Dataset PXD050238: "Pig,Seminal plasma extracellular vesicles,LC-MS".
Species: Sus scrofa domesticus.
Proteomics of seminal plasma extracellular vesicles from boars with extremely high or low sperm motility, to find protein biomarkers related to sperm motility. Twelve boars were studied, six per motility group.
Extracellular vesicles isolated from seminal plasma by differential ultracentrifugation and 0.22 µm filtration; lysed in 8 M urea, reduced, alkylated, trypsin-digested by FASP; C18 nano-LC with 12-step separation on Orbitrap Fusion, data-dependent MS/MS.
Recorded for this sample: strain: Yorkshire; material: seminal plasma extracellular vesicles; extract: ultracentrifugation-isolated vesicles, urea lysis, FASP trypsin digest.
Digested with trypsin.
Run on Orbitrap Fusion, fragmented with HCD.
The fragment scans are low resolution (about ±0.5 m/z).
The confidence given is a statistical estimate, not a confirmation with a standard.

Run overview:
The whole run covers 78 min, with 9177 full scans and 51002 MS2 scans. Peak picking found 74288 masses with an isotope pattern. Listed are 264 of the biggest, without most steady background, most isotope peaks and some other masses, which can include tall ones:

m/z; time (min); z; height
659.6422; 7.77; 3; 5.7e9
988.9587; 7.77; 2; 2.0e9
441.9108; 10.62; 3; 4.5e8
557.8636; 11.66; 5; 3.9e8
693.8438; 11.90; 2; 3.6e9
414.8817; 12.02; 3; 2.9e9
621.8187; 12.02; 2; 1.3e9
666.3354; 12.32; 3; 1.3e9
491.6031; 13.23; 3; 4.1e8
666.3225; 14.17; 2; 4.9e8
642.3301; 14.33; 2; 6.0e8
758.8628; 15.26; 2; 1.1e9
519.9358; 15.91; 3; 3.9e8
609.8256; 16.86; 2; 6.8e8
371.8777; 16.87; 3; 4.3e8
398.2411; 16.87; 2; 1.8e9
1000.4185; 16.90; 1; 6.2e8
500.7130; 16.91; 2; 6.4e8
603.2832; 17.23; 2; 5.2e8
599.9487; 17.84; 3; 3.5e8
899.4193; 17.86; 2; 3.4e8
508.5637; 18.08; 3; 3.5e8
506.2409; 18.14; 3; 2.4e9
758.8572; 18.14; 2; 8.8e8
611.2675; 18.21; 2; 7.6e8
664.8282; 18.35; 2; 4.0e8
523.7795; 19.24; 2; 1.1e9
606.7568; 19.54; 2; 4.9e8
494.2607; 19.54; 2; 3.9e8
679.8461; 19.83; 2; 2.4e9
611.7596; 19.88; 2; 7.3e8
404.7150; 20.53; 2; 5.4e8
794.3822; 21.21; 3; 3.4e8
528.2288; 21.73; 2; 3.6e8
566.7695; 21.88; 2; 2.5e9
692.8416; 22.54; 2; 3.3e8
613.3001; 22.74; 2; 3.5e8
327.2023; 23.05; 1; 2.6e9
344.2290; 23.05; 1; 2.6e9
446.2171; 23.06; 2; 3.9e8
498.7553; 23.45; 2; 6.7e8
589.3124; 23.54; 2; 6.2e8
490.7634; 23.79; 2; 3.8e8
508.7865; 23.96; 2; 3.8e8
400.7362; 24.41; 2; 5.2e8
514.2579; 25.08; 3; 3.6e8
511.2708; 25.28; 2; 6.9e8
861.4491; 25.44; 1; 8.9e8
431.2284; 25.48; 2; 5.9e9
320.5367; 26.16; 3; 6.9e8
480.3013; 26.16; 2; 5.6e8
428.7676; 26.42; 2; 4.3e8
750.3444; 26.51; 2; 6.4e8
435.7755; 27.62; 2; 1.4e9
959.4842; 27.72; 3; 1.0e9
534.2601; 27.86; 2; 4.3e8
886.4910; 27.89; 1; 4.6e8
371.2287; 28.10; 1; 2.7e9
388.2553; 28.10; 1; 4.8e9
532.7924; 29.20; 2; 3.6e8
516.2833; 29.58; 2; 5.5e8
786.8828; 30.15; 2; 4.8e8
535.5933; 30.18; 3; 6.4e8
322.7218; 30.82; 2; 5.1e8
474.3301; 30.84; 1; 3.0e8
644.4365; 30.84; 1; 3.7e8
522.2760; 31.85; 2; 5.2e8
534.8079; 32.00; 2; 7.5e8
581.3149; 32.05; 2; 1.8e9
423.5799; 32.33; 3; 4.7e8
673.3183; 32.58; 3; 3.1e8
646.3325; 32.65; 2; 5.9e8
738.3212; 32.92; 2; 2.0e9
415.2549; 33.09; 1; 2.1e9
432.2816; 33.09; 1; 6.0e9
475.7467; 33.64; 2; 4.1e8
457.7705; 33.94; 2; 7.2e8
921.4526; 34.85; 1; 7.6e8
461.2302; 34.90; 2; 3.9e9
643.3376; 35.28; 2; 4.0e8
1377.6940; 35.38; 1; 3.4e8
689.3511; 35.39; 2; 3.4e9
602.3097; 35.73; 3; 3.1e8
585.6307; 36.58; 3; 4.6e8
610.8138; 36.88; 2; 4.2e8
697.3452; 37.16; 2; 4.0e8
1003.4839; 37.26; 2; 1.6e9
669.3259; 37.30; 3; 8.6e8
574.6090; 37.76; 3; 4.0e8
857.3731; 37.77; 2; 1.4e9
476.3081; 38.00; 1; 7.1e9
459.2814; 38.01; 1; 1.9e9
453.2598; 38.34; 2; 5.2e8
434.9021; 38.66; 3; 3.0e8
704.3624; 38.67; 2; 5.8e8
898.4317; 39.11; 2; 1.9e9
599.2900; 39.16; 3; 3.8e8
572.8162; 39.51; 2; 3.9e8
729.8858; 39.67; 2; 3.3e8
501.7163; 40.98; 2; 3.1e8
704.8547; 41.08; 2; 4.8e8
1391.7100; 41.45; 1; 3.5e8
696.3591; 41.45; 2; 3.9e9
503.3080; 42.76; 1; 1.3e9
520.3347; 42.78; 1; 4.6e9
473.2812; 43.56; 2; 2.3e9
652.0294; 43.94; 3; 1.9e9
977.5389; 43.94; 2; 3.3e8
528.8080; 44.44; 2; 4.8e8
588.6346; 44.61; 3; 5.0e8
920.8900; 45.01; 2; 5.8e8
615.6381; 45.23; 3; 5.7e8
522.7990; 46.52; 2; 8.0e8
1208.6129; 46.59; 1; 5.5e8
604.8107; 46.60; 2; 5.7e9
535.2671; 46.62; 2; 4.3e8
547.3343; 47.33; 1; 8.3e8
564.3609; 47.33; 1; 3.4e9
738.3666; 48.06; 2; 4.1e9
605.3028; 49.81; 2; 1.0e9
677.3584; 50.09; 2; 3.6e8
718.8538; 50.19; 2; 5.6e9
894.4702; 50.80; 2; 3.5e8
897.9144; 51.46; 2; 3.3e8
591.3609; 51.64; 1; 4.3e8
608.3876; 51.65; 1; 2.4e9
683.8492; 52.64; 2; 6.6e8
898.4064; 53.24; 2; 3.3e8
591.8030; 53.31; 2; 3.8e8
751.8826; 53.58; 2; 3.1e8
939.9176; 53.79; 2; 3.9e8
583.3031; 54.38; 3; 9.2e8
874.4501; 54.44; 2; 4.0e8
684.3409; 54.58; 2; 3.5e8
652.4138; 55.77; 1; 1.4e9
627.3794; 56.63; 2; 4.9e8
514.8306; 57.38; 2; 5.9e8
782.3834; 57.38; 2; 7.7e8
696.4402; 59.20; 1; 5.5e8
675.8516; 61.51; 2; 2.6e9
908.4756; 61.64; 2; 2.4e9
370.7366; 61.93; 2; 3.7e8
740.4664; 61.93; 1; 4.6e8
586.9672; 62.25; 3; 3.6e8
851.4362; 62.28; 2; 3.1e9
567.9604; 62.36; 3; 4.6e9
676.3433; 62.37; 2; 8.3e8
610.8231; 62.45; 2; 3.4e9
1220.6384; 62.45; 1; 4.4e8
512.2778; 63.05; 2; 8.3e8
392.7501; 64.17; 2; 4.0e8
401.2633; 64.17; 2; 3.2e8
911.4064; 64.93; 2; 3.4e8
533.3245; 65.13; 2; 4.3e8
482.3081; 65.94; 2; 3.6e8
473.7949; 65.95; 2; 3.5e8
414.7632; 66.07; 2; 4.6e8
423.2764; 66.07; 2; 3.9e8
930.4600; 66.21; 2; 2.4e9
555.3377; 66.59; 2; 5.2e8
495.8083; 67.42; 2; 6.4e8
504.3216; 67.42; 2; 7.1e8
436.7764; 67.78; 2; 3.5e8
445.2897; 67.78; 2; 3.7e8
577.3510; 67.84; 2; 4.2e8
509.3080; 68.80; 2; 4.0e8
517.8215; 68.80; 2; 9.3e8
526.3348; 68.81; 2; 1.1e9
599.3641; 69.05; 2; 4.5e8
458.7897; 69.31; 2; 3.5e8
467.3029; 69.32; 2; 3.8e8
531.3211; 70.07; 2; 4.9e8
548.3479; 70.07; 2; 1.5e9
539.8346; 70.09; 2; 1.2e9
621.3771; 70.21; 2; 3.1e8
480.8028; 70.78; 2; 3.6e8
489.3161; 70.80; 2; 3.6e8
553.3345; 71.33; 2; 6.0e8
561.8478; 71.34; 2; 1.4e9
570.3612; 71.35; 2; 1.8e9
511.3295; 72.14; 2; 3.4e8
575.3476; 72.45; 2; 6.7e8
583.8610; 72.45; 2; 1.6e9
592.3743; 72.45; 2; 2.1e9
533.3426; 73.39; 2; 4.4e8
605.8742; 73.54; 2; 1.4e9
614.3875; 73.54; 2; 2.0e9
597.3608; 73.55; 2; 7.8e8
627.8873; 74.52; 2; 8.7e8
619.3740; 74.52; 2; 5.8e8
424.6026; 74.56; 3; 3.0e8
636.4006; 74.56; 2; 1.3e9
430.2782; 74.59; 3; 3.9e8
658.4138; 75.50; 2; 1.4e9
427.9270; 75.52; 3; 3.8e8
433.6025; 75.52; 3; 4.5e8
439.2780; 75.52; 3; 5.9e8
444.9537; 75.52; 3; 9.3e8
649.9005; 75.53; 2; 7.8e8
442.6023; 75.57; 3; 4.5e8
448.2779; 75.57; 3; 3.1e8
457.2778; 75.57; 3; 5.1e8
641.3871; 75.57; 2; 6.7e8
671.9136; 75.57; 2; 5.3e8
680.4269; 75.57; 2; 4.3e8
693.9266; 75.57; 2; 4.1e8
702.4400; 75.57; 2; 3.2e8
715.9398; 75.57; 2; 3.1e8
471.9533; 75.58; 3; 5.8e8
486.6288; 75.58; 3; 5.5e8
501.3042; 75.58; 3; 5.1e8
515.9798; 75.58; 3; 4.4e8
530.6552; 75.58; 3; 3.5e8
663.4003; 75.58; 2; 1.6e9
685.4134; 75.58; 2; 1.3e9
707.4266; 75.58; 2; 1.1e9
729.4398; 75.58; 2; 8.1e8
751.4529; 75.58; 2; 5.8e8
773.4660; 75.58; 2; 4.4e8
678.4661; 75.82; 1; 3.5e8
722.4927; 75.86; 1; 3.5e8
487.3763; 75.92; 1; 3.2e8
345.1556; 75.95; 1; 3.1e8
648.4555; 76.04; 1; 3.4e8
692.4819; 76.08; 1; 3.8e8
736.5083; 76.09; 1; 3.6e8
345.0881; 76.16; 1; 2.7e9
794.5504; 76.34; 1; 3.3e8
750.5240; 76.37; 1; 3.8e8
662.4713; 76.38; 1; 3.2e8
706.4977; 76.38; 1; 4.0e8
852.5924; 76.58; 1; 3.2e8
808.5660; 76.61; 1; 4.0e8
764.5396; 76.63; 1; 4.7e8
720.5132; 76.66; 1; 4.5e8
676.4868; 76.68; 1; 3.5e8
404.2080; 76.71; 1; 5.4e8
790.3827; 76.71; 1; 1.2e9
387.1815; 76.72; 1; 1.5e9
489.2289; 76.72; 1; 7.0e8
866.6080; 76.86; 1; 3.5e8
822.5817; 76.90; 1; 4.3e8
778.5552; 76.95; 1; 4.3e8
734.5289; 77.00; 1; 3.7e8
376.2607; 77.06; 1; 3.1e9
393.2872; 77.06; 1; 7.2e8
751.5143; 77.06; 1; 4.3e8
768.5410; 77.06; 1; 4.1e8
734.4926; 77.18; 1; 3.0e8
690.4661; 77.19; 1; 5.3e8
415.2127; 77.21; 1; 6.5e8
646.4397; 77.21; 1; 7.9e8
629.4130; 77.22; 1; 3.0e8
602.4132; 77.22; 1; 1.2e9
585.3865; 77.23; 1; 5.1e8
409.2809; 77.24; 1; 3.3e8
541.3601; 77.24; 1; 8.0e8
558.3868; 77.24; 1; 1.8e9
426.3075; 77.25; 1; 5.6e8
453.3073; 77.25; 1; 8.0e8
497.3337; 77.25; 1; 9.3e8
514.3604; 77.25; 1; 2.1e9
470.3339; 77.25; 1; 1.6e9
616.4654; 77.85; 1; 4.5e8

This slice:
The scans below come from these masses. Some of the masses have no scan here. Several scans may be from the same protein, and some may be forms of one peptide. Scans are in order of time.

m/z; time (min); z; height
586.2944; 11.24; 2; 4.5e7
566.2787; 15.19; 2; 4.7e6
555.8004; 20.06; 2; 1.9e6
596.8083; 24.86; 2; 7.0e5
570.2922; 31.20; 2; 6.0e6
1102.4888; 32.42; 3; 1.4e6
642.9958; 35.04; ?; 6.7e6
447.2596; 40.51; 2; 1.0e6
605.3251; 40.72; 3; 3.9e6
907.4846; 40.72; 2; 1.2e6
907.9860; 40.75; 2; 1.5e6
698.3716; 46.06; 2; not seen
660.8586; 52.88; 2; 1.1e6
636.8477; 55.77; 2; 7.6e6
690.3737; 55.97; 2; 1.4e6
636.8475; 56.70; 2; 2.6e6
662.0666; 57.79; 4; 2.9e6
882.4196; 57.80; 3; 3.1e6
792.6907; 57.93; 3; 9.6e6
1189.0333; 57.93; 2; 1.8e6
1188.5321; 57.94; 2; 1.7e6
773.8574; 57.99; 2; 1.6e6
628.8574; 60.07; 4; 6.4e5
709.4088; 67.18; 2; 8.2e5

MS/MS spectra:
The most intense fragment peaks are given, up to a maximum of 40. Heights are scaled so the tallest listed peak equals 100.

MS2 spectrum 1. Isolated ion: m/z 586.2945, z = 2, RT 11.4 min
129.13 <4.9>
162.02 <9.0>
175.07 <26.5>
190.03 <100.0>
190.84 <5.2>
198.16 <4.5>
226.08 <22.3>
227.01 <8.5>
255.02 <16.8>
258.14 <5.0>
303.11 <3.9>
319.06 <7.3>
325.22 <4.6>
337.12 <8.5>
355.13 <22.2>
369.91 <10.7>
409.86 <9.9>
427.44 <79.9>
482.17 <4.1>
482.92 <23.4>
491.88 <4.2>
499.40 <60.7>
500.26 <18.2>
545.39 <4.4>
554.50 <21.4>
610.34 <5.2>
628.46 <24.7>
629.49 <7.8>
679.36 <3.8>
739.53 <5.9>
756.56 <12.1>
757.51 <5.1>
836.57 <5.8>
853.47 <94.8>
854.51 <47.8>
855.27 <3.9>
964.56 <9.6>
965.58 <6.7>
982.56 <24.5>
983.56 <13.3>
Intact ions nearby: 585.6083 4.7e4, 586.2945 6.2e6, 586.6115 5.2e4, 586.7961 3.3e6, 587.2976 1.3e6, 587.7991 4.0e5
Sequence: [+42.0106]-M[+15.9949]EPQEPVKR (0.99)
From: Solute carrier family 2, facilitated glucose transporter member 5 (A0A8D1G8U0)
Fragment matches: 162.02 (a(1)) | 175.07 (y(1)) | 190.03 (b(1)) | 303.11 (y(2)) | 319.06 (b(2)) | 369.91 (y(6)-H2O²⁺) | 427.44 (y(7)²⁺) | 482.92 (y(8)-H2O²⁺) | 491.88 (y(8)²⁺) | 499.40 (y(4)) | 500.26 (y(4) 13C) | 610.34 (y(5)-H2O) | 628.46 (y(5)) | 629.49 (y(5) 13C) | 739.53 (y(6)-NH3) | 756.56 (y(6)) | 757.51 (y(6) 13C) | 836.57 (y(7)-NH3) | 853.47 (y(7)) | 854.51 (y(7) 13C) | 964.56 (y(8)-H2O) | 982.56 (y(8)) | 983.56 (y(8) 13C)

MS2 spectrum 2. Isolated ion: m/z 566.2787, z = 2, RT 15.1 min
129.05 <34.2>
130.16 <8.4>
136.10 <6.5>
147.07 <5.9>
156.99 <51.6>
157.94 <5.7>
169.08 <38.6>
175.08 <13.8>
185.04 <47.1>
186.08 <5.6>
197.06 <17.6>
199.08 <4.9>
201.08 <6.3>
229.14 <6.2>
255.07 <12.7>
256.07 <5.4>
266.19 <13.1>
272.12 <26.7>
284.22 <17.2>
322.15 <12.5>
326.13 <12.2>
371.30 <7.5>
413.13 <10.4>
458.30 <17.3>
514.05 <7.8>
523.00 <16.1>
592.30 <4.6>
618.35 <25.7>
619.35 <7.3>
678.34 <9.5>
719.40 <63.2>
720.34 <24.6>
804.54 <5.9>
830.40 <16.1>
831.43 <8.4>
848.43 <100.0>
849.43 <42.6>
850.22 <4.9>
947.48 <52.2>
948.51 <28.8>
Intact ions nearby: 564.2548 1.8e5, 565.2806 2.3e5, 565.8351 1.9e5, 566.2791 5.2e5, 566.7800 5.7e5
Sequence: SPVETC[+57.0215]SVPR (0.99)
From: GRB2 associated binding protein 1 (GAB1, A0A4X1VHF6)
Fragment matches: 156.99 (a(2) or y(1)-H2O) | 175.08 (y(1)) | 185.04 (b(2)) | 266.19 (b(3)-H2O) | 272.12 (y(2)) | 284.22 (b(3)) | 371.30 (y(3)) | 413.13 (b(4)) | 458.30 (y(4)) | 523.00 (y(9)²⁺) | 618.35 (y(5)) | 619.35 (y(5) 13C) | 719.40 (y(6)) | 720.34 (y(6) 13C) | 830.40 (y(7)-H2O) | 848.43 (y(7)) | 849.43 (y(7) 13C) | 947.48 (y(8)) | 948.51 (y(8) 13C)

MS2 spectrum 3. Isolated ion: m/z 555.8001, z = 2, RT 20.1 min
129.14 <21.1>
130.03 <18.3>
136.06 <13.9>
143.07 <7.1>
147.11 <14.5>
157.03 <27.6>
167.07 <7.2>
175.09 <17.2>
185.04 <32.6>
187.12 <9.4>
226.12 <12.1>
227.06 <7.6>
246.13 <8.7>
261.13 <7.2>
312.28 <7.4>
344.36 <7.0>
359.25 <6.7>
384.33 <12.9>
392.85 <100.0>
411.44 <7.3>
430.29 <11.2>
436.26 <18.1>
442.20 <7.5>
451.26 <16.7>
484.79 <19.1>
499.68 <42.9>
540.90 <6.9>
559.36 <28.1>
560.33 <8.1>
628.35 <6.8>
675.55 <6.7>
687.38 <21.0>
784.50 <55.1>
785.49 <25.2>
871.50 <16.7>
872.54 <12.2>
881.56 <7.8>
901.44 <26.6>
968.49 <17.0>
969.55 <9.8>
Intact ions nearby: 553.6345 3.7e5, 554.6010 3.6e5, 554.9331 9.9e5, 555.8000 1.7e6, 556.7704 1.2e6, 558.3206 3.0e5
Sequence: AAPSPQEALAR (0.99)
From: Charged multivesicular body protein 4C (CHMP4C, A0A8W4F7C9)
Fragment matches: 143.07 (b(2)) | 157.03 (y(1)-H2O) | 175.09 (y(1)) | 246.13 (y(2)) | 344.36 (y(6)²⁺) | 359.25 (y(3)) | 392.85 (y(7)²⁺) | 430.29 (y(4)) | 436.26 (y(8)²⁺) | 484.79 (y(9)²⁺) | 559.36 (y(5)) | 560.33 (y(5) 13C) | 687.38 (y(6)) | 784.50 (y(7)) | 785.49 (y(7) 13C) | 871.50 (y(8)) | 968.49 (y(9)) | 969.55 (y(9) 13C)

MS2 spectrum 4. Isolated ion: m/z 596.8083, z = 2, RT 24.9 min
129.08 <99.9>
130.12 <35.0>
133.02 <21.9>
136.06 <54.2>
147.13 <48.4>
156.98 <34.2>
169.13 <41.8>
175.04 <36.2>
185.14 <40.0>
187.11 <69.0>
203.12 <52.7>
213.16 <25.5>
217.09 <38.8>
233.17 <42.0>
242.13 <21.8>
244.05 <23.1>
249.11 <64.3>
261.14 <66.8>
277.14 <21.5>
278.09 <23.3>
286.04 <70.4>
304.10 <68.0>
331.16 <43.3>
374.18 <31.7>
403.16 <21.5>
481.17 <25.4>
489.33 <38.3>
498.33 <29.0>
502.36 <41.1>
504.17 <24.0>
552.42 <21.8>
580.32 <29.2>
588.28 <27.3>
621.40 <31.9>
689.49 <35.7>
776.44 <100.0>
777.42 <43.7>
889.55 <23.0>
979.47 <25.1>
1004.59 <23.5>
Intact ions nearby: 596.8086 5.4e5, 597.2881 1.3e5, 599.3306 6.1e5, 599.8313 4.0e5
Sequence: SN[+0.9840]TISTVDLNK (0.99)
From: GRB2 associated binding protein 1 (GAB1, A0A4X1VHF6)
Fragment matches: 129.08 (y(1)-H2O) | 147.13 (y(1)) | 175.04 (a(2)) | 185.14 (b(2)-H2O) | 203.12 (b(2)) | 244.05 (y(2)-NH3) | 261.14 (y(2)) | 304.10 (b(3)) | 374.18 (y(3)) | 489.33 (y(4)) | 504.17 (b(5)) | 689.49 (y(6)) | 776.44 (y(7)) | 777.42 (y(7) 13C) | 889.55 (y(8))

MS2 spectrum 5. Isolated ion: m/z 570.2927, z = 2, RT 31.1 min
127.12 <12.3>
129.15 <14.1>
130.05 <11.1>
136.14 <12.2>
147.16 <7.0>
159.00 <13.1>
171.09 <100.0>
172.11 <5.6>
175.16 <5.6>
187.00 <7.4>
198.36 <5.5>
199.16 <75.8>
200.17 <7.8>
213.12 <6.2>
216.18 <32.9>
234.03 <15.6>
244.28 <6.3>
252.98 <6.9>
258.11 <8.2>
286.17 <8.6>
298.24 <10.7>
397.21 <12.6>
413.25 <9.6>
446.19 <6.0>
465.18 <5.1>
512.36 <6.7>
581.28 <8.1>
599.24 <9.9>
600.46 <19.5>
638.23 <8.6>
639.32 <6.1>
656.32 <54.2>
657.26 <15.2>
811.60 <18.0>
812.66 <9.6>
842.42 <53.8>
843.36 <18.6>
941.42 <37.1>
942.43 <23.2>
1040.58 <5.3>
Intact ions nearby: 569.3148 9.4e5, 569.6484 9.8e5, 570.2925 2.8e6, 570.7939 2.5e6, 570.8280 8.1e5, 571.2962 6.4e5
Sequence: VVVWGSDYSK (0.99)
From: EMAP like 2 (EML2, A0A4X1VWI6)
Fragment matches: 129.15 (y(1)-H2O) | 136.14 (imm(Y)) | 147.16 (y(1)) | 159.00 (imm(W)) | 171.09 (a(2)) | 199.16 (b(2)) | 216.18 (y(2)-H2O) | 234.03 (y(2)) | 298.24 (b(3)) | 397.21 (y(3)) | 512.36 (y(4)) | 581.28 (y(5)-H2O) | 599.24 (y(5)) | 638.23 (y(6)-H2O) | 656.32 (y(6)) | 657.26 (y(6) 13C) | 842.42 (y(7)) | 843.36 (y(7) 13C) | 941.42 (y(8)) | 942.43 (y(8) 13C) | 1040.58 (y(9))

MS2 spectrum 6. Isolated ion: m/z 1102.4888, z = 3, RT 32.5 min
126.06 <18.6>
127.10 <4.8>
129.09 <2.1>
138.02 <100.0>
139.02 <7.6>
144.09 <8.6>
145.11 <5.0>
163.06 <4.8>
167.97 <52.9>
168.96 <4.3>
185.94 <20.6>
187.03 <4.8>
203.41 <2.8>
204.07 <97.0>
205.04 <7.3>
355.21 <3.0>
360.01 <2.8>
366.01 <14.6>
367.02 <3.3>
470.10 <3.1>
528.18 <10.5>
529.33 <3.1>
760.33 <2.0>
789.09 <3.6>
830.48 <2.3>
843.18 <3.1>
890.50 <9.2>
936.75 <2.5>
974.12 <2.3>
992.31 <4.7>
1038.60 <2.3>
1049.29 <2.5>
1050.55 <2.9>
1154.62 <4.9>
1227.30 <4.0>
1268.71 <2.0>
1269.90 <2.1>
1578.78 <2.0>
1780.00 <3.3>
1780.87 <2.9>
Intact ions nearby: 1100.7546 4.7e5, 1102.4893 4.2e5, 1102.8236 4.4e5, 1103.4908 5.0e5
Sequence: not identified

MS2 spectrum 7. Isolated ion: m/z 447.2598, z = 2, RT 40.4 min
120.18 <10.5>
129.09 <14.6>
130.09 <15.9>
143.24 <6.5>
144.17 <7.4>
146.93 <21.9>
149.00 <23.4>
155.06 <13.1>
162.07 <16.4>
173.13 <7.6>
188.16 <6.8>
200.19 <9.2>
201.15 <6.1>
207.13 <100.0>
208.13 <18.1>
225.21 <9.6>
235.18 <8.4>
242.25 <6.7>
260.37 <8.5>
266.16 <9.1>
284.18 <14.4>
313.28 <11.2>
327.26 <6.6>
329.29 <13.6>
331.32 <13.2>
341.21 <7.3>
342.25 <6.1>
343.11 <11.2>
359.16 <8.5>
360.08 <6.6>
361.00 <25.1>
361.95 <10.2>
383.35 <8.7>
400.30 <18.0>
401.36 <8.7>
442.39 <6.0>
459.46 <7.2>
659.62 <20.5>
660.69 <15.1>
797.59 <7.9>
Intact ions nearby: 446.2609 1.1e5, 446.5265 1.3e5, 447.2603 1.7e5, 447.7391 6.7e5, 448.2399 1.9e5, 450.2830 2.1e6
Sequence: SFSLQALK (0.99)
From: MTOR-associated protein MEAK7 (A0A8D0SCG6)
Fragment matches: 120.18 (imm(F)) | 129.09 (y(1)-H2O) | 207.13 (a(2)) | 235.18 (b(2)) | 242.25 (y(2)-H2O) | 260.37 (y(2)) | 313.28 (y(3)-H2O) | 331.32 (y(3)) | 442.39 (y(4)-NH3) | 459.46 (y(4)) | 659.62 (y(6))

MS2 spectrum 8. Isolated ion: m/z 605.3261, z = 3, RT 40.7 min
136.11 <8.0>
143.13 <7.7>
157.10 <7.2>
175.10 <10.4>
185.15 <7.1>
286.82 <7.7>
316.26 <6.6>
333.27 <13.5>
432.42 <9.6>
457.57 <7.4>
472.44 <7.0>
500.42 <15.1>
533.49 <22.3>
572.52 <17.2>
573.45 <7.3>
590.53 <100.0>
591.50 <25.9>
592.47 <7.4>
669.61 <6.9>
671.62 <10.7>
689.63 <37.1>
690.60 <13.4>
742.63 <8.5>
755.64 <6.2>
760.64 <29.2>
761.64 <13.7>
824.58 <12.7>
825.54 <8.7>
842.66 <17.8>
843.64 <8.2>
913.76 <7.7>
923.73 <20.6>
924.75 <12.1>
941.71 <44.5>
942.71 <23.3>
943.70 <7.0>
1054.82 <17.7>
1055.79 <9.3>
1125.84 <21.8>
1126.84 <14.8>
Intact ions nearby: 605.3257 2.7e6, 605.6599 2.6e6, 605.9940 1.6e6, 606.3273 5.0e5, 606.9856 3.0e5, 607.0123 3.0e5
Sequence: SAGFHPTGSVLAVGTVTGR (0.99)
From: EMAP like 2 (EML2, A0A4X1VWI6)
Fragment matches: 175.10 (y(1)) | 316.26 (y(3)-NH3) | 333.27 (y(3)) | 432.42 (y(4)) | 472.44 (a(5)) | 500.42 (b(5)) | 533.49 (y(5)) | 572.52 (y(6)-H2O) | 590.53 (y(6)) | 591.50 (y(6) 13C) | 671.62 (y(7)-H2O) | 689.63 (y(7)) | 690.60 (y(7) 13C) | 742.63 (y(8)-H2O) | 755.64 (b(8)) | 760.64 (y(8)) | 761.64 (y(8) 13C) | 824.58 (b(9)-H2O) | 825.54 (b(9)-H2O 13C) | 842.66 (b(9)) | 843.64 (b(9) 13C) | 941.71 (b(10)) | 942.71 (b(10) 13C) | 1054.82 (b(11)) | 1055.79 (b(11) 13C) | 1125.84 (b(12)) | 1126.84 (b(12) 13C)

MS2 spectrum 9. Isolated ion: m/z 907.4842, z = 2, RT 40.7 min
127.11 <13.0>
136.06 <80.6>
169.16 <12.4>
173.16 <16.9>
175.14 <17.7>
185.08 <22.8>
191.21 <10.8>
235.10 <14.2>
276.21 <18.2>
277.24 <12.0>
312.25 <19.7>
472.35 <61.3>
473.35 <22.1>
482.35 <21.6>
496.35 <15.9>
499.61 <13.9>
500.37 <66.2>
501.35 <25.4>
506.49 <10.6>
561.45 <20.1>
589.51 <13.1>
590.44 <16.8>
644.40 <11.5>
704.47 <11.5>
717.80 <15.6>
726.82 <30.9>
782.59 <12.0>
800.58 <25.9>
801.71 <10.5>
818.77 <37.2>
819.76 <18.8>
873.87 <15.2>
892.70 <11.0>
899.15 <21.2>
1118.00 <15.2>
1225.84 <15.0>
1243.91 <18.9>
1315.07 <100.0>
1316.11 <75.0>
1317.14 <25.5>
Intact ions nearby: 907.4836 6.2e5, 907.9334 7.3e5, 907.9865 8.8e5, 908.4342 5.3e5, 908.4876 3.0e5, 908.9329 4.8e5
Same neutral mass as scan 8, in a different charge state and at about the same time. The peaks in common include scan 8's b(5), y(1) and y(6).
Sequence: SAGFHPTGSVLAVGTVTGR (0.90)
From: EMAP like 2 (EML2, A0A4X1VWI6)
Fragment matches: 175.14 (y(1)) | 472.35 (a(5)) | 482.35 (b(5)-H2O) | 500.37 (b(5)) | 501.35 (b(5) 13C) | 590.44 (y(6)) | 726.82 (y(15)²⁺) | 873.87 (y(9)) | 1315.07 (y(14)) | 1316.11 (y(14) 13C)

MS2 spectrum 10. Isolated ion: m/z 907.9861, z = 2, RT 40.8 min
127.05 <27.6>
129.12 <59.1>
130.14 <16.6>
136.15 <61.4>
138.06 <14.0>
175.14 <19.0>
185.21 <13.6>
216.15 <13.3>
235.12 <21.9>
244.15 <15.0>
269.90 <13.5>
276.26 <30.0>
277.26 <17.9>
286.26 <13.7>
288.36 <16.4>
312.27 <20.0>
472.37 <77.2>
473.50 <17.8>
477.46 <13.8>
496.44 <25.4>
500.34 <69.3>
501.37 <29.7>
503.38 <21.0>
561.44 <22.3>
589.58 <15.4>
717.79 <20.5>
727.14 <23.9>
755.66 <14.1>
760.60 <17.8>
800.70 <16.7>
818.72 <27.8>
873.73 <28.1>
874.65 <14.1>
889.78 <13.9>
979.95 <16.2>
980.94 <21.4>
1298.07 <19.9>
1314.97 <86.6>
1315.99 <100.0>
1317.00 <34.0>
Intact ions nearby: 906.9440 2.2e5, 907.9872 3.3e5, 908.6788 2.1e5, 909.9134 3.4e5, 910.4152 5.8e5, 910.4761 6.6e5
Sequence: SAGFHPTGSVLAVGTVTGR isolated at M+1 (0.80); alternatively none of these (0.20)
From: EMAP like 2 (EML2, A0A4X1VWI6), if the peptide is right
Fragment matches: 175.14 (y(1)) | 216.15 (b(3)) | 472.37 (a(5)) | 500.34 (b(5)) | 501.37 (b(5) 13C) | 755.66 (b(8)) | 760.60 (y(8)) | 873.73 (y(9)) | 874.65 (y(9) 13C) | 1314.97 (y(14))

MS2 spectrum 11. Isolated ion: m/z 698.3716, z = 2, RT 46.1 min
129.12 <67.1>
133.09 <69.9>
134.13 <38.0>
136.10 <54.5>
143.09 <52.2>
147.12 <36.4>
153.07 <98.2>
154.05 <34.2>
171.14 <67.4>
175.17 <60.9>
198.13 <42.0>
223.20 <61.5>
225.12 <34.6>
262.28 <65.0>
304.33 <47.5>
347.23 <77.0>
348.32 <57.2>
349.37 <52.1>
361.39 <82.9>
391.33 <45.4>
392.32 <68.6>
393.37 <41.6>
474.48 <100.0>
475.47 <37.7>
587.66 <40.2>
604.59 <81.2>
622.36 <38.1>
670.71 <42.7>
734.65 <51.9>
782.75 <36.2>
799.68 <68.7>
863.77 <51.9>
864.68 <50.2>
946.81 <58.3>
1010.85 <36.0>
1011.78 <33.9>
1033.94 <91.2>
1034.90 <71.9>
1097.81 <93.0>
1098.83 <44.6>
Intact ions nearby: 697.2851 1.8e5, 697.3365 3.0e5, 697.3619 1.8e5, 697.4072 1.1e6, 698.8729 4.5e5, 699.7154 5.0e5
Sequence: VAQSFEM[+15.9949]IIVSR (0.99)
From: Solute carrier family 2, facilitated glucose transporter member 5 (A0A8D1G8U0)
Fragment matches: 143.09 (a(2)) | 171.14 (b(2)) | 175.17 (y(1)) | 262.28 (y(2)) | 361.39 (y(3)) | 474.48 (y(4)) | 475.47 (y(4) 13C) | 587.66 (y(5)) | 734.65 (y(6)) | 863.77 (y(7)) | 1010.85 (y(8)) | 1097.81 (y(9)) | 1098.83 (y(9) 13C)

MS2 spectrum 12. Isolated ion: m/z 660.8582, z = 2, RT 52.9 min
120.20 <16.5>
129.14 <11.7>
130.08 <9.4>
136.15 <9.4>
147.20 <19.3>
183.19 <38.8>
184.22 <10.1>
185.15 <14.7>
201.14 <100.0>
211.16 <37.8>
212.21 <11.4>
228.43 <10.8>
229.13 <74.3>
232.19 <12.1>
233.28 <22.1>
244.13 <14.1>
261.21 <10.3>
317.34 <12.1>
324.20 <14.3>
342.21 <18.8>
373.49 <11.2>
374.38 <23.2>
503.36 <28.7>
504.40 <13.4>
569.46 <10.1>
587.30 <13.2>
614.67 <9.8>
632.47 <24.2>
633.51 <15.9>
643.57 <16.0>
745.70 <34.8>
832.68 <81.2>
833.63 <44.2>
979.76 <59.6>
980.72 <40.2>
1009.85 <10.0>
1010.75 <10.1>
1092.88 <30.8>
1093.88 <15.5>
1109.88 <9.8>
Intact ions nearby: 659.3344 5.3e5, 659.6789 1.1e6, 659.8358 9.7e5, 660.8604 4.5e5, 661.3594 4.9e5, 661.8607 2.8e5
Sequence: EVIFSLEEGAVK (0.99)
From: EMAP like 2 (EML2, A0A4X1VWI6)
Fragment matches: 120.20 (imm(F)) | 129.14 (y(1)-H2O) | 147.20 (y(1)) | 201.14 (a(2)) | 211.16 (b(2)-H2O) | 228.43 (y(2)-H2O) | 229.13 (b(2)) | 317.34 (y(3)) | 324.20 (b(3)-H2O) | 342.21 (b(3)) | 373.49 (y(7)²⁺) | 374.38 (y(4)) | 503.36 (y(5)) | 632.47 (y(6)) | 745.70 (y(7)) | 832.68 (y(8)) | 833.63 (y(8) 13C) | 979.76 (y(9)) | 980.72 (y(9) 13C) | 1092.88 (y(10)) | 1093.88 (y(10) 13C)

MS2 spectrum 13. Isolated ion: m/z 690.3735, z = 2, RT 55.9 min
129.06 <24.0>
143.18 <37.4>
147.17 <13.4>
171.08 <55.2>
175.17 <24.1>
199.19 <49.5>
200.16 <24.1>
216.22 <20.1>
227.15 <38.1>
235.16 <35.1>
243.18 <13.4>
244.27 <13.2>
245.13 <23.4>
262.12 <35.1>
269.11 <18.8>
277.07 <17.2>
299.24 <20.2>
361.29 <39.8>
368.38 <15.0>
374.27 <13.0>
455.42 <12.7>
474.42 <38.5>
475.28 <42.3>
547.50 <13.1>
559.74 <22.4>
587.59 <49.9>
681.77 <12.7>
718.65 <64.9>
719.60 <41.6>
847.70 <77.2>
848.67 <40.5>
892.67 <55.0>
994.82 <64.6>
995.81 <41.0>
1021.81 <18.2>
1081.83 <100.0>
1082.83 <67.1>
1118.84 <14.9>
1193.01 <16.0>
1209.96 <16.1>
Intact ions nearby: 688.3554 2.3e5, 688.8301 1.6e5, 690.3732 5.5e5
Against scan 11, the neutral mass is about 16.00 Da lighter. Recurring here: that scan's b(2), y(1), y(2), y(3), y(4) and y(5). Moved by the same mass: that scan's y(6) to 718.65, y(7) to 847.70, y(8) to 994.82, y(9) to 1081.83.
Sequence: VAQSFEMIIVSR (0.99)
From: Solute carrier family 2, facilitated glucose transporter member 5 (A0A8D1G8U0)
Fragment matches: 143.18 (a(2)) | 171.08 (b(2)) | 175.17 (y(1)) | 245.13 (y(2)-NH3) | 262.12 (y(2)) | 299.24 (b(3)) | 361.29 (y(3)) | 368.38 (b(4)-H2O) | 474.42 (y(4)) | 587.59 (y(5)) | 681.77 (prec-H2O²⁺) | 718.65 (y(6)) | 847.70 (y(7)) | 848.67 (y(7) 13C) | 994.82 (y(8)) | 995.81 (y(8) 13C) | 1081.83 (y(9)) | 1082.83 (y(9) 13C) | 1118.84 (b(10)) | 1209.96 (y(10))

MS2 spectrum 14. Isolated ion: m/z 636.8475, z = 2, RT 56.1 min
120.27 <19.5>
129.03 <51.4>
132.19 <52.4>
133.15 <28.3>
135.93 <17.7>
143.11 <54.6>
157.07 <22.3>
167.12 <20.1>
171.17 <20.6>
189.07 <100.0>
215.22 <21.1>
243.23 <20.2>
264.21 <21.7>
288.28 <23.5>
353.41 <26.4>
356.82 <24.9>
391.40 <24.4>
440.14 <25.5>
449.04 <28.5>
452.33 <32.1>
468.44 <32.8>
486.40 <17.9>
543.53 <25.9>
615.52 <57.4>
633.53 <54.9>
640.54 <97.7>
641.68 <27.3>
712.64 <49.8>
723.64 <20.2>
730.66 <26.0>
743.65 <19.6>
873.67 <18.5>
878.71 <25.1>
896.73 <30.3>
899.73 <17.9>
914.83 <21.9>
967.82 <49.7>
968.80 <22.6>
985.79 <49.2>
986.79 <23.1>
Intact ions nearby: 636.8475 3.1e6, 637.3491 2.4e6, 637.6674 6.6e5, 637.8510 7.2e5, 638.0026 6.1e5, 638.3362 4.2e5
Sequence: ELKDFPPSAVGL (0.99)
From: Solute carrier family 2, facilitated glucose transporter member 5 (A0A8D1G8U0)
Fragment matches: 120.27 (imm(F)) | 132.19 (y(1)) | 171.17 (y(2)-H2O) | 189.07 (y(2)) | 215.22 (a(2)) | 243.23 (b(2)) | 288.28 (y(3)) | 353.41 (b(3)-H2O) | 468.44 (b(4)-H2O) | 486.40 (b(4)) | 543.53 (y(6)) | 615.52 (b(5)-H2O) | 633.53 (b(5)) | 640.54 (y(7)) | 641.68 (y(7) 13C) | 730.66 (b(6)) | 914.83 (b(8)) | 985.79 (b(9)) | 986.79 (b(9) 13C)

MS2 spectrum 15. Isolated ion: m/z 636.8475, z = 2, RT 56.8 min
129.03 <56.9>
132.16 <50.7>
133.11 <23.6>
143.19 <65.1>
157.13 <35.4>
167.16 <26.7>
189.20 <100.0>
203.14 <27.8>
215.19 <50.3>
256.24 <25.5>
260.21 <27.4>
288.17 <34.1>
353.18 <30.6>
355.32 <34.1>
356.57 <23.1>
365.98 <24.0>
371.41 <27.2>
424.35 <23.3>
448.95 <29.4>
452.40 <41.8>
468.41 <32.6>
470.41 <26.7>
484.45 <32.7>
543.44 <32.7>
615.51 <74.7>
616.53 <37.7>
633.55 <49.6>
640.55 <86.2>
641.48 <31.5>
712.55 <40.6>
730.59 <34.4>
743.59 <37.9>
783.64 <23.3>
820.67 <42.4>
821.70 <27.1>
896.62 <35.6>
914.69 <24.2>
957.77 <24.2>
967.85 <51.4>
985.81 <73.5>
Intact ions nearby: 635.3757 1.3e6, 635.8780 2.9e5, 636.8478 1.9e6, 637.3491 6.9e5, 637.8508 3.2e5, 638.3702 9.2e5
Same precursor as scan 14. Shared peaks include that scan's b(6), b(8), b(9), y(1), y(2), y(3), y(6) and y(7).
Sequence: ELKDFPPSAVGL (0.99)
From: Solute carrier family 2, facilitated glucose transporter member 5 (A0A8D1G8U0)
Fragment matches: 132.16 (y(1)) | 189.20 (y(2)) | 215.19 (a(2)) | 288.17 (y(3)) | 365.98 (b(6)²⁺) | 371.41 (b(3)) | 468.41 (b(4)-H2O) | 543.44 (y(6)) | 615.51 (b(5)-H2O) | 616.53 (b(5)-H2O 13C) | 633.55 (b(5)) | 640.55 (y(7)) | 641.48 (y(7) 13C) | 712.55 (b(6)-H2O) | 730.59 (b(6)) | 896.62 (b(8)-H2O) | 914.69 (b(8)) | 985.81 (b(9))

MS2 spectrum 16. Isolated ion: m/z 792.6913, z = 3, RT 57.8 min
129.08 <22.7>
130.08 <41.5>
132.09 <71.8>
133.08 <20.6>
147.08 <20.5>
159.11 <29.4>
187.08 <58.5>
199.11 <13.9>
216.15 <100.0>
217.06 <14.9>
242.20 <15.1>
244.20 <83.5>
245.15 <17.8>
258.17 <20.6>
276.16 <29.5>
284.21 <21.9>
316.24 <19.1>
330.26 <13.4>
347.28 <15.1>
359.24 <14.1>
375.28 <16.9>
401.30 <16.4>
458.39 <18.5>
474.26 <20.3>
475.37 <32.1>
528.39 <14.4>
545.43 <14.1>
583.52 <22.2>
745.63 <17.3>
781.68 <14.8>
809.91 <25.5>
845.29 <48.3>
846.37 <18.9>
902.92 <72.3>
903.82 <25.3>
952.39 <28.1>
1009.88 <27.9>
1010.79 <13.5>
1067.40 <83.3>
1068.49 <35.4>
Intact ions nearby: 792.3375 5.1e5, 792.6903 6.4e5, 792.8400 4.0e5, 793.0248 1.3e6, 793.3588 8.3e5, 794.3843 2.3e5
Sequence: GWDDVDAEIEEIREEDQAEK (0.90)
From: Solute carrier family 2, facilitated glucose transporter member 5 (A0A8D1G8U0)
Fragment matches: 147.08 (y(1)) | 159.11 (imm(W)) | 216.15 (a(2)) | 244.20 (b(2)) | 258.17 (y(2)-H2O) | 276.16 (y(2)) | 330.26 (y(3)-NH3) | 347.28 (y(3)) | 359.24 (b(3)) | 474.26 (b(4)) | 475.37 (y(4)) | 845.29 (y(14)²⁺) | 952.39 (y(16)²⁺) | 1009.88 (y(17)²⁺) | 1067.40 (y(18)²⁺)

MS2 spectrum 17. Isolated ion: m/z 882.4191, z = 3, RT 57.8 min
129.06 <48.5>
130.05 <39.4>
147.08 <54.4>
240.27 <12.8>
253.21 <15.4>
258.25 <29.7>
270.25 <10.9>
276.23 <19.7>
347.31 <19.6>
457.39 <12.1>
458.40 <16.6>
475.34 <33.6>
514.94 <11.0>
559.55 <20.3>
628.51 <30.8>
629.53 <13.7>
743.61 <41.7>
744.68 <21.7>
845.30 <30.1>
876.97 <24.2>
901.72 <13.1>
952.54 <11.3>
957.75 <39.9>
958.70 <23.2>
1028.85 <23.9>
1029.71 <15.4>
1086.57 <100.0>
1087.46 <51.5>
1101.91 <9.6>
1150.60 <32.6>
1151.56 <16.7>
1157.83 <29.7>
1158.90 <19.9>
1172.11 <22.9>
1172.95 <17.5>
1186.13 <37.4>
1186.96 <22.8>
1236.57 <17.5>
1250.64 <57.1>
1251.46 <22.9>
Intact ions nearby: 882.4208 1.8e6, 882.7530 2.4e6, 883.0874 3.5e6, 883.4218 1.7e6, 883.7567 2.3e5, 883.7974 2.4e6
Against scan 16, this peptide measures about 269.18 Da heavier. Shared peaks include scan 16's y(1), y(2), y(3), y(4) and y(14)²⁺. Moved by the same mass: scan 16's b(3) to 628.51 (b(5) here), b(4) to 743.61 (b(6) here).
Sequence: LRGWDDVDAEIEEIREEDQAEK (0.99)
From: Solute carrier family 2, facilitated glucose transporter member 5 (A0A8D1G8U0)
Fragment matches: 147.08 (y(1)) | 258.25 (y(2)-H2O) | 270.25 (b(2)) | 276.23 (y(2)) | 347.31 (y(3)) | 457.39 (y(4)-H2O) | 458.40 (y(4)-NH3) | 475.34 (y(4)) | 514.94 (b(9)²⁺) | 559.55 (y(9)²⁺) | 628.51 (b(5)) | 629.53 (b(5) 13C) | 743.61 (b(6)) | 744.68 (b(6) 13C) | 845.30 (y(14)²⁺) | 957.75 (b(8)) | 958.70 (b(8) 13C) | 1028.85 (b(17)²⁺ or b(9)) | 1157.83 (b(10)) | 1158.90 (b(10) 13C)

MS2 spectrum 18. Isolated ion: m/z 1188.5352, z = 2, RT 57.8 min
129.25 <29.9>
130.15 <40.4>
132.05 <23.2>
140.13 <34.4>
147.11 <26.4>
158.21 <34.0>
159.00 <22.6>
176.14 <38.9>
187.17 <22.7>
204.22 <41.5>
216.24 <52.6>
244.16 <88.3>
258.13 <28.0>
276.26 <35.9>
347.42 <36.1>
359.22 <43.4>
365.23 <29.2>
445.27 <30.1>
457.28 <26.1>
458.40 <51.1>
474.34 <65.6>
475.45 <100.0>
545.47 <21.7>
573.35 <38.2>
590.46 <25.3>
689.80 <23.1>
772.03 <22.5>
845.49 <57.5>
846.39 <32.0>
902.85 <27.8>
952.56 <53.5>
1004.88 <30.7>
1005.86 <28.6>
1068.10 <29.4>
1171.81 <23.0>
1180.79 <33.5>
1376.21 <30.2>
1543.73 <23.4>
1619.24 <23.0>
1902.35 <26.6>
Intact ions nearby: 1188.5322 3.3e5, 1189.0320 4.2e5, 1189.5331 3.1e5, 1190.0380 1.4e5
The same neutral mass as scan 16, at another charge and at about the same time. Recurring here: that scan's b(2), b(3), b(4), y(1), y(2), y(3) and y(4).
Sequence: GWDDVDAEIEEIREEDQAEK (0.99)
From: Solute carrier family 2, facilitated glucose transporter member 5 (A0A8D1G8U0)
Fragment matches: 129.25 (y(1)-H2O) | 147.11 (y(1)) | 216.24 (a(2)) | 244.16 (b(2)) | 258.13 (y(2)-H2O) | 276.26 (y(2)) | 347.42 (y(3)) | 359.22 (b(3)) | 457.28 (y(4)-H2O or b(4)-NH3) | 458.40 (y(4)-NH3) | 474.34 (b(4)) | 475.45 (y(4)) | 545.47 (a(5)) | 573.35 (b(5)) | 590.46 (y(5)) | 902.85 (y(15)²⁺) | 1004.88 (y(8))

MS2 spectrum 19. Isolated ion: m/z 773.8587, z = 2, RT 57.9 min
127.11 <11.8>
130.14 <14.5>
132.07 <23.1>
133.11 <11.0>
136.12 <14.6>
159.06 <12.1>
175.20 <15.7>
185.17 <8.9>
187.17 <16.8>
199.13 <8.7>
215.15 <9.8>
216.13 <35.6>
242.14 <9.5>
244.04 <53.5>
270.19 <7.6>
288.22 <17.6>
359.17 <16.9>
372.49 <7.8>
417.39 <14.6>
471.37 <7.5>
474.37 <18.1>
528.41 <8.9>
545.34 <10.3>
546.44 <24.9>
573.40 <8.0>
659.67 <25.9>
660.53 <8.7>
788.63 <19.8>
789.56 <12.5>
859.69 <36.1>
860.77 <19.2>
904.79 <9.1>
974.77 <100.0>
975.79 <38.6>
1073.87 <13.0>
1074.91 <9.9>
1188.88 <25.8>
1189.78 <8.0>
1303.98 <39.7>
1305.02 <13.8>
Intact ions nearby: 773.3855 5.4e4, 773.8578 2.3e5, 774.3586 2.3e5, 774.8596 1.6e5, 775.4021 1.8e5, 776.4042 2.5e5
Against scan 16, this peptide measures about 829.35 Da lighter. Shared peaks include scan 16's b(2), b(3) and b(4).
Sequence: GWDDVDAEIEEIR (0.99)
From: Solute carrier family 2, facilitated glucose transporter member 5 (A0A8D1G8U0)
Fragment matches: 159.06 (imm(W)) | 175.20 (y(1)) | 216.13 (a(2)) | 244.04 (b(2)) | 270.19 (y(2)-H2O) | 288.22 (y(2)) | 359.17 (b(3)) | 417.39 (y(3)) | 474.37 (b(4)) | 528.41 (y(4)-H2O or y(9)-H2O²⁺) | 545.34 (a(5)) | 546.44 (y(4)) | 573.40 (b(5)) | 659.67 (y(5)) | 660.53 (y(5) 13C) | 788.63 (y(6)) | 789.56 (y(6) 13C) | 859.69 (y(7)) | 860.77 (y(7) 13C) | 974.77 (y(8)) | 975.79 (y(8) 13C) | 1073.87 (y(9)) | 1074.91 (y(9) 13C) | 1188.88 (y(10)) | 1189.78 (y(10) 13C) | 1303.98 (y(11)) | 1305.02 (y(11) 13C)

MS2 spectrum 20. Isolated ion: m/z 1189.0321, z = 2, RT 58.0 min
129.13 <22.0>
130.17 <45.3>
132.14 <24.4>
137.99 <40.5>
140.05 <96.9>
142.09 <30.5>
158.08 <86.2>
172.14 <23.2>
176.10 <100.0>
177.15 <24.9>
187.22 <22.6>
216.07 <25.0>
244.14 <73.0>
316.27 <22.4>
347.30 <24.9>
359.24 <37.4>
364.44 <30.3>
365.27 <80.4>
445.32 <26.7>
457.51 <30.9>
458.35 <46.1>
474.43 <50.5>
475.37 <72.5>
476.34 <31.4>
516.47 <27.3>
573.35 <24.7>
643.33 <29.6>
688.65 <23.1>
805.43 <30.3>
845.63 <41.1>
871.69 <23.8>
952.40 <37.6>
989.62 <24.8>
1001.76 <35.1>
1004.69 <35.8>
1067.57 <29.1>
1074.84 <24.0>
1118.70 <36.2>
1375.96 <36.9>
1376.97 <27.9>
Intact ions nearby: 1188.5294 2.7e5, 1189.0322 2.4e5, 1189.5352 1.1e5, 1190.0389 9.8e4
Sequence: GWDDVDAEIEEIREEDQAEK isolated at M+1 (0.90)
From: Solute carrier family 2, facilitated glucose transporter member 5 (A0A8D1G8U0)
Fragment matches: 129.13 (y(1)-H2O) | 216.07 (a(2)) | 244.14 (b(2)) | 347.30 (y(3)) | 359.24 (b(3)) | 474.43 (b(4)) | 475.37 (y(4)) | 476.34 (y(4) 13C) | 573.35 (b(5)) | 688.65 (y(11)²⁺ or b(6)) | 952.40 (y(16)²⁺) | 1001.76 (b(9)) | 1004.69 (y(8)) | 1375.96 (y(11)) | 1376.97 (y(11) 13C)

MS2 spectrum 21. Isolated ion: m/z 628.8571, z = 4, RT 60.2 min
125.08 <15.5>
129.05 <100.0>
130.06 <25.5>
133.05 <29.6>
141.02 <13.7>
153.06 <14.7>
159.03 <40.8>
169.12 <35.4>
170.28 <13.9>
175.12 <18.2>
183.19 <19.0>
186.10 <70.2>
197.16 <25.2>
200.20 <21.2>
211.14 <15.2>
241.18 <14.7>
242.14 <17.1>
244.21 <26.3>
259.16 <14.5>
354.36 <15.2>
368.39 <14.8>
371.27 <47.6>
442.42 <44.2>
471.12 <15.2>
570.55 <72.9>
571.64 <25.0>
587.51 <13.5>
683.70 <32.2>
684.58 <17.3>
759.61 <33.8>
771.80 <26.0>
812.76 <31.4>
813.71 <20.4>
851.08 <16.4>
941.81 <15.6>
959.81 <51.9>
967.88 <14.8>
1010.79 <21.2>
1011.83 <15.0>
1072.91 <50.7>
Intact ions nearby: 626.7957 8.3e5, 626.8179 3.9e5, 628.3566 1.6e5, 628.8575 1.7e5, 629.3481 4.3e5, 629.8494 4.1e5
Sequence: AKPAPLEIKPLPEWEELQAPVR isolated at M+1 (0.99)
From: GRB2 associated binding protein 1 (GAB1, A0A4X1VHF6)
Fragment matches: 159.03 (imm(W)) | 175.12 (y(1)) | 183.19 (b(2)-NH3) | 186.10 (y(3)²⁺) | 200.20 (b(2)) | 354.36 (b(7)²⁺ or y(3)-NH3) | 368.39 (b(4)) | 371.27 (y(3)) | 442.42 (y(4)) | 570.55 (y(5)) | 571.64 (y(5) 13C) | 683.70 (y(6)) | 684.58 (y(6) 13C) | 771.80 (y(20)³⁺) | 812.76 (y(7)) | 813.71 (y(7) 13C) | 941.81 (y(8)) | 967.88 (y(16)²⁺) | 1072.91 (y(18)²⁺)

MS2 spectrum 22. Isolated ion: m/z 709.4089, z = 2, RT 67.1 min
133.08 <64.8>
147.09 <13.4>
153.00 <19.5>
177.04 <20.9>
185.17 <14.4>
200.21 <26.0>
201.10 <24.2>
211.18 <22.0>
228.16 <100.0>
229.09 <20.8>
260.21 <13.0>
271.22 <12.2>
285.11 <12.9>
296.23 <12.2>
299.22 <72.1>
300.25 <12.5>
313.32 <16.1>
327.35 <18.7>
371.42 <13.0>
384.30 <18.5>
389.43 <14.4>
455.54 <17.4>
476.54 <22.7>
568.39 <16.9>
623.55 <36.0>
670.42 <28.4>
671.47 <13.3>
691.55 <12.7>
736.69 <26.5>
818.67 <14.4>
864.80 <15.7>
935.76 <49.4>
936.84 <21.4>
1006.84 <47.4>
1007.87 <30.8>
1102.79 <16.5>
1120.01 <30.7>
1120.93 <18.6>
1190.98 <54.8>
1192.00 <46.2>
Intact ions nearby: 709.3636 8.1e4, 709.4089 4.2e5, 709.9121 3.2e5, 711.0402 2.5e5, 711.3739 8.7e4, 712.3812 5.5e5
Sequence: VQALAAQLFSELK (0.99)
From: MTOR-associated protein MEAK7 (A0A8D0SCG6)
Fragment matches: 299.22 (b(3)) | 371.42 (y(3)-H2O) | 389.43 (y(3)) | 455.54 (a(5)) | 476.54 (y(4)) | 623.55 (y(5)) | 736.69 (y(6)) | 864.80 (y(7)) | 935.76 (y(8)) | 936.84 (y(8) 13C) | 1006.84 (y(9)) | 1007.87 (y(9) 13C) | 1102.79 (y(10)-NH3) | 1120.01 (y(10)) | 1120.93 (y(10) 13C) | 1190.98 (y(11)) | 1192.00 (y(11) 13C)

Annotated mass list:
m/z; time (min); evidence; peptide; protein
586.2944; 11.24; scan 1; [+42.0106]-M[+15.9949]EPQEPVKR; Solute carrier family 2, facilitated glucose transporter member 5 (A0A8D1G8U0)
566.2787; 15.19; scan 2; SPVETC[+57.0215]SVPR; GAB1
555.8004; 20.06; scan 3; AAPSPQEALAR; CHMP4C
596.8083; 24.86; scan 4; SN[+0.9840]TISTVDLNK; GAB1
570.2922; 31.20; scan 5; VVVWGSDYSK; EML2
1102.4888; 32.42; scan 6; no label; -
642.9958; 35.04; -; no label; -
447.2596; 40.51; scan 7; SFSLQALK; MTOR-associated protein MEAK7 (A0A8D0SCG6)
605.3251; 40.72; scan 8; SAGFHPTGSVLAVGTVTGR; EML2
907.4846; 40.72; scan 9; SAGFHPTGSVLAVGTVTGR; EML2
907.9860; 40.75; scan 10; SAGFHPTGSVLAVGTVTGR isolated at M+1 (uncertain); EML2, if the peptide is right
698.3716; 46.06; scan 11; VAQSFEM[+15.9949]IIVSR; Solute carrier family 2, facilitated glucose transporter member 5 (A0A8D1G8U0)
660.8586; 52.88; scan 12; EVIFSLEEGAVK; EML2
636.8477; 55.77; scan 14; ELKDFPPSAVGL; Solute carrier family 2, facilitated glucose transporter member 5 (A0A8D1G8U0)
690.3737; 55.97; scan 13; VAQSFEMIIVSR; Solute carrier family 2, facilitated glucose transporter member 5 (A0A8D1G8U0)
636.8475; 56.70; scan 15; ELKDFPPSAVGL; Solute carrier family 2, facilitated glucose transporter member 5 (A0A8D1G8U0)
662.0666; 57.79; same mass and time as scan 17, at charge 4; LRGWDDVDAEIEEIREEDQAEK; Solute carrier family 2, facilitated glucose transporter member 5 (A0A8D1G8U0)
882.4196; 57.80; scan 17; LRGWDDVDAEIEEIREEDQAEK; Solute carrier family 2, facilitated glucose transporter member 5 (A0A8D1G8U0)
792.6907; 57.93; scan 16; GWDDVDAEIEEIREEDQAEK; Solute carrier family 2, facilitated glucose transporter member 5 (A0A8D1G8U0)
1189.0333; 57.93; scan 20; GWDDVDAEIEEIREEDQAEK isolated at M+1; Solute carrier family 2, facilitated glucose transporter member 5 (A0A8D1G8U0)
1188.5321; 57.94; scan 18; GWDDVDAEIEEIREEDQAEK; Solute carrier family 2, facilitated glucose transporter member 5 (A0A8D1G8U0)
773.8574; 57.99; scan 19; GWDDVDAEIEEIR; Solute carrier family 2, facilitated glucose transporter member 5 (A0A8D1G8U0)
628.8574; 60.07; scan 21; AKPAPLEIKPLPEWEELQAPVR isolated at M+1; GAB1
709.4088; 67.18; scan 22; VQALAAQLFSELK; MTOR-associated protein MEAK7 (A0A8D0SCG6)

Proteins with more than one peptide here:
- Scans 1, 11, 13, 14, 15, 16, 17, 18, 19 and 20: 6 peptides of Solute carrier family 2, facilitated glucose transporter member 5 (A0A8D1G8U0). These scans cover residues 1-9, 121-132, 237-258 and 645-656 of its 656 residues.
- Scans 2, 4 and 21: 3 peptides of GRB2 associated binding protein 1 (GAB1, A0A4X1VHF6). These scans cover residues 403-412, 433-443 and 607-628 of its 772 residues.
- Scans 5, 8, 9 and 12: 3 peptides of EMAP like 2 (EML2, A0A4X1VWI6). These scans cover residues 211-222, 518-527 and 623-641 of its 849 residues. Scan 10 may belong here too.
- Scans 7 and 22: 2 peptides of MTOR-associated protein MEAK7 (A0A8D0SCG6). These scans cover residues 90-97 and 208-220 of its 502 residues.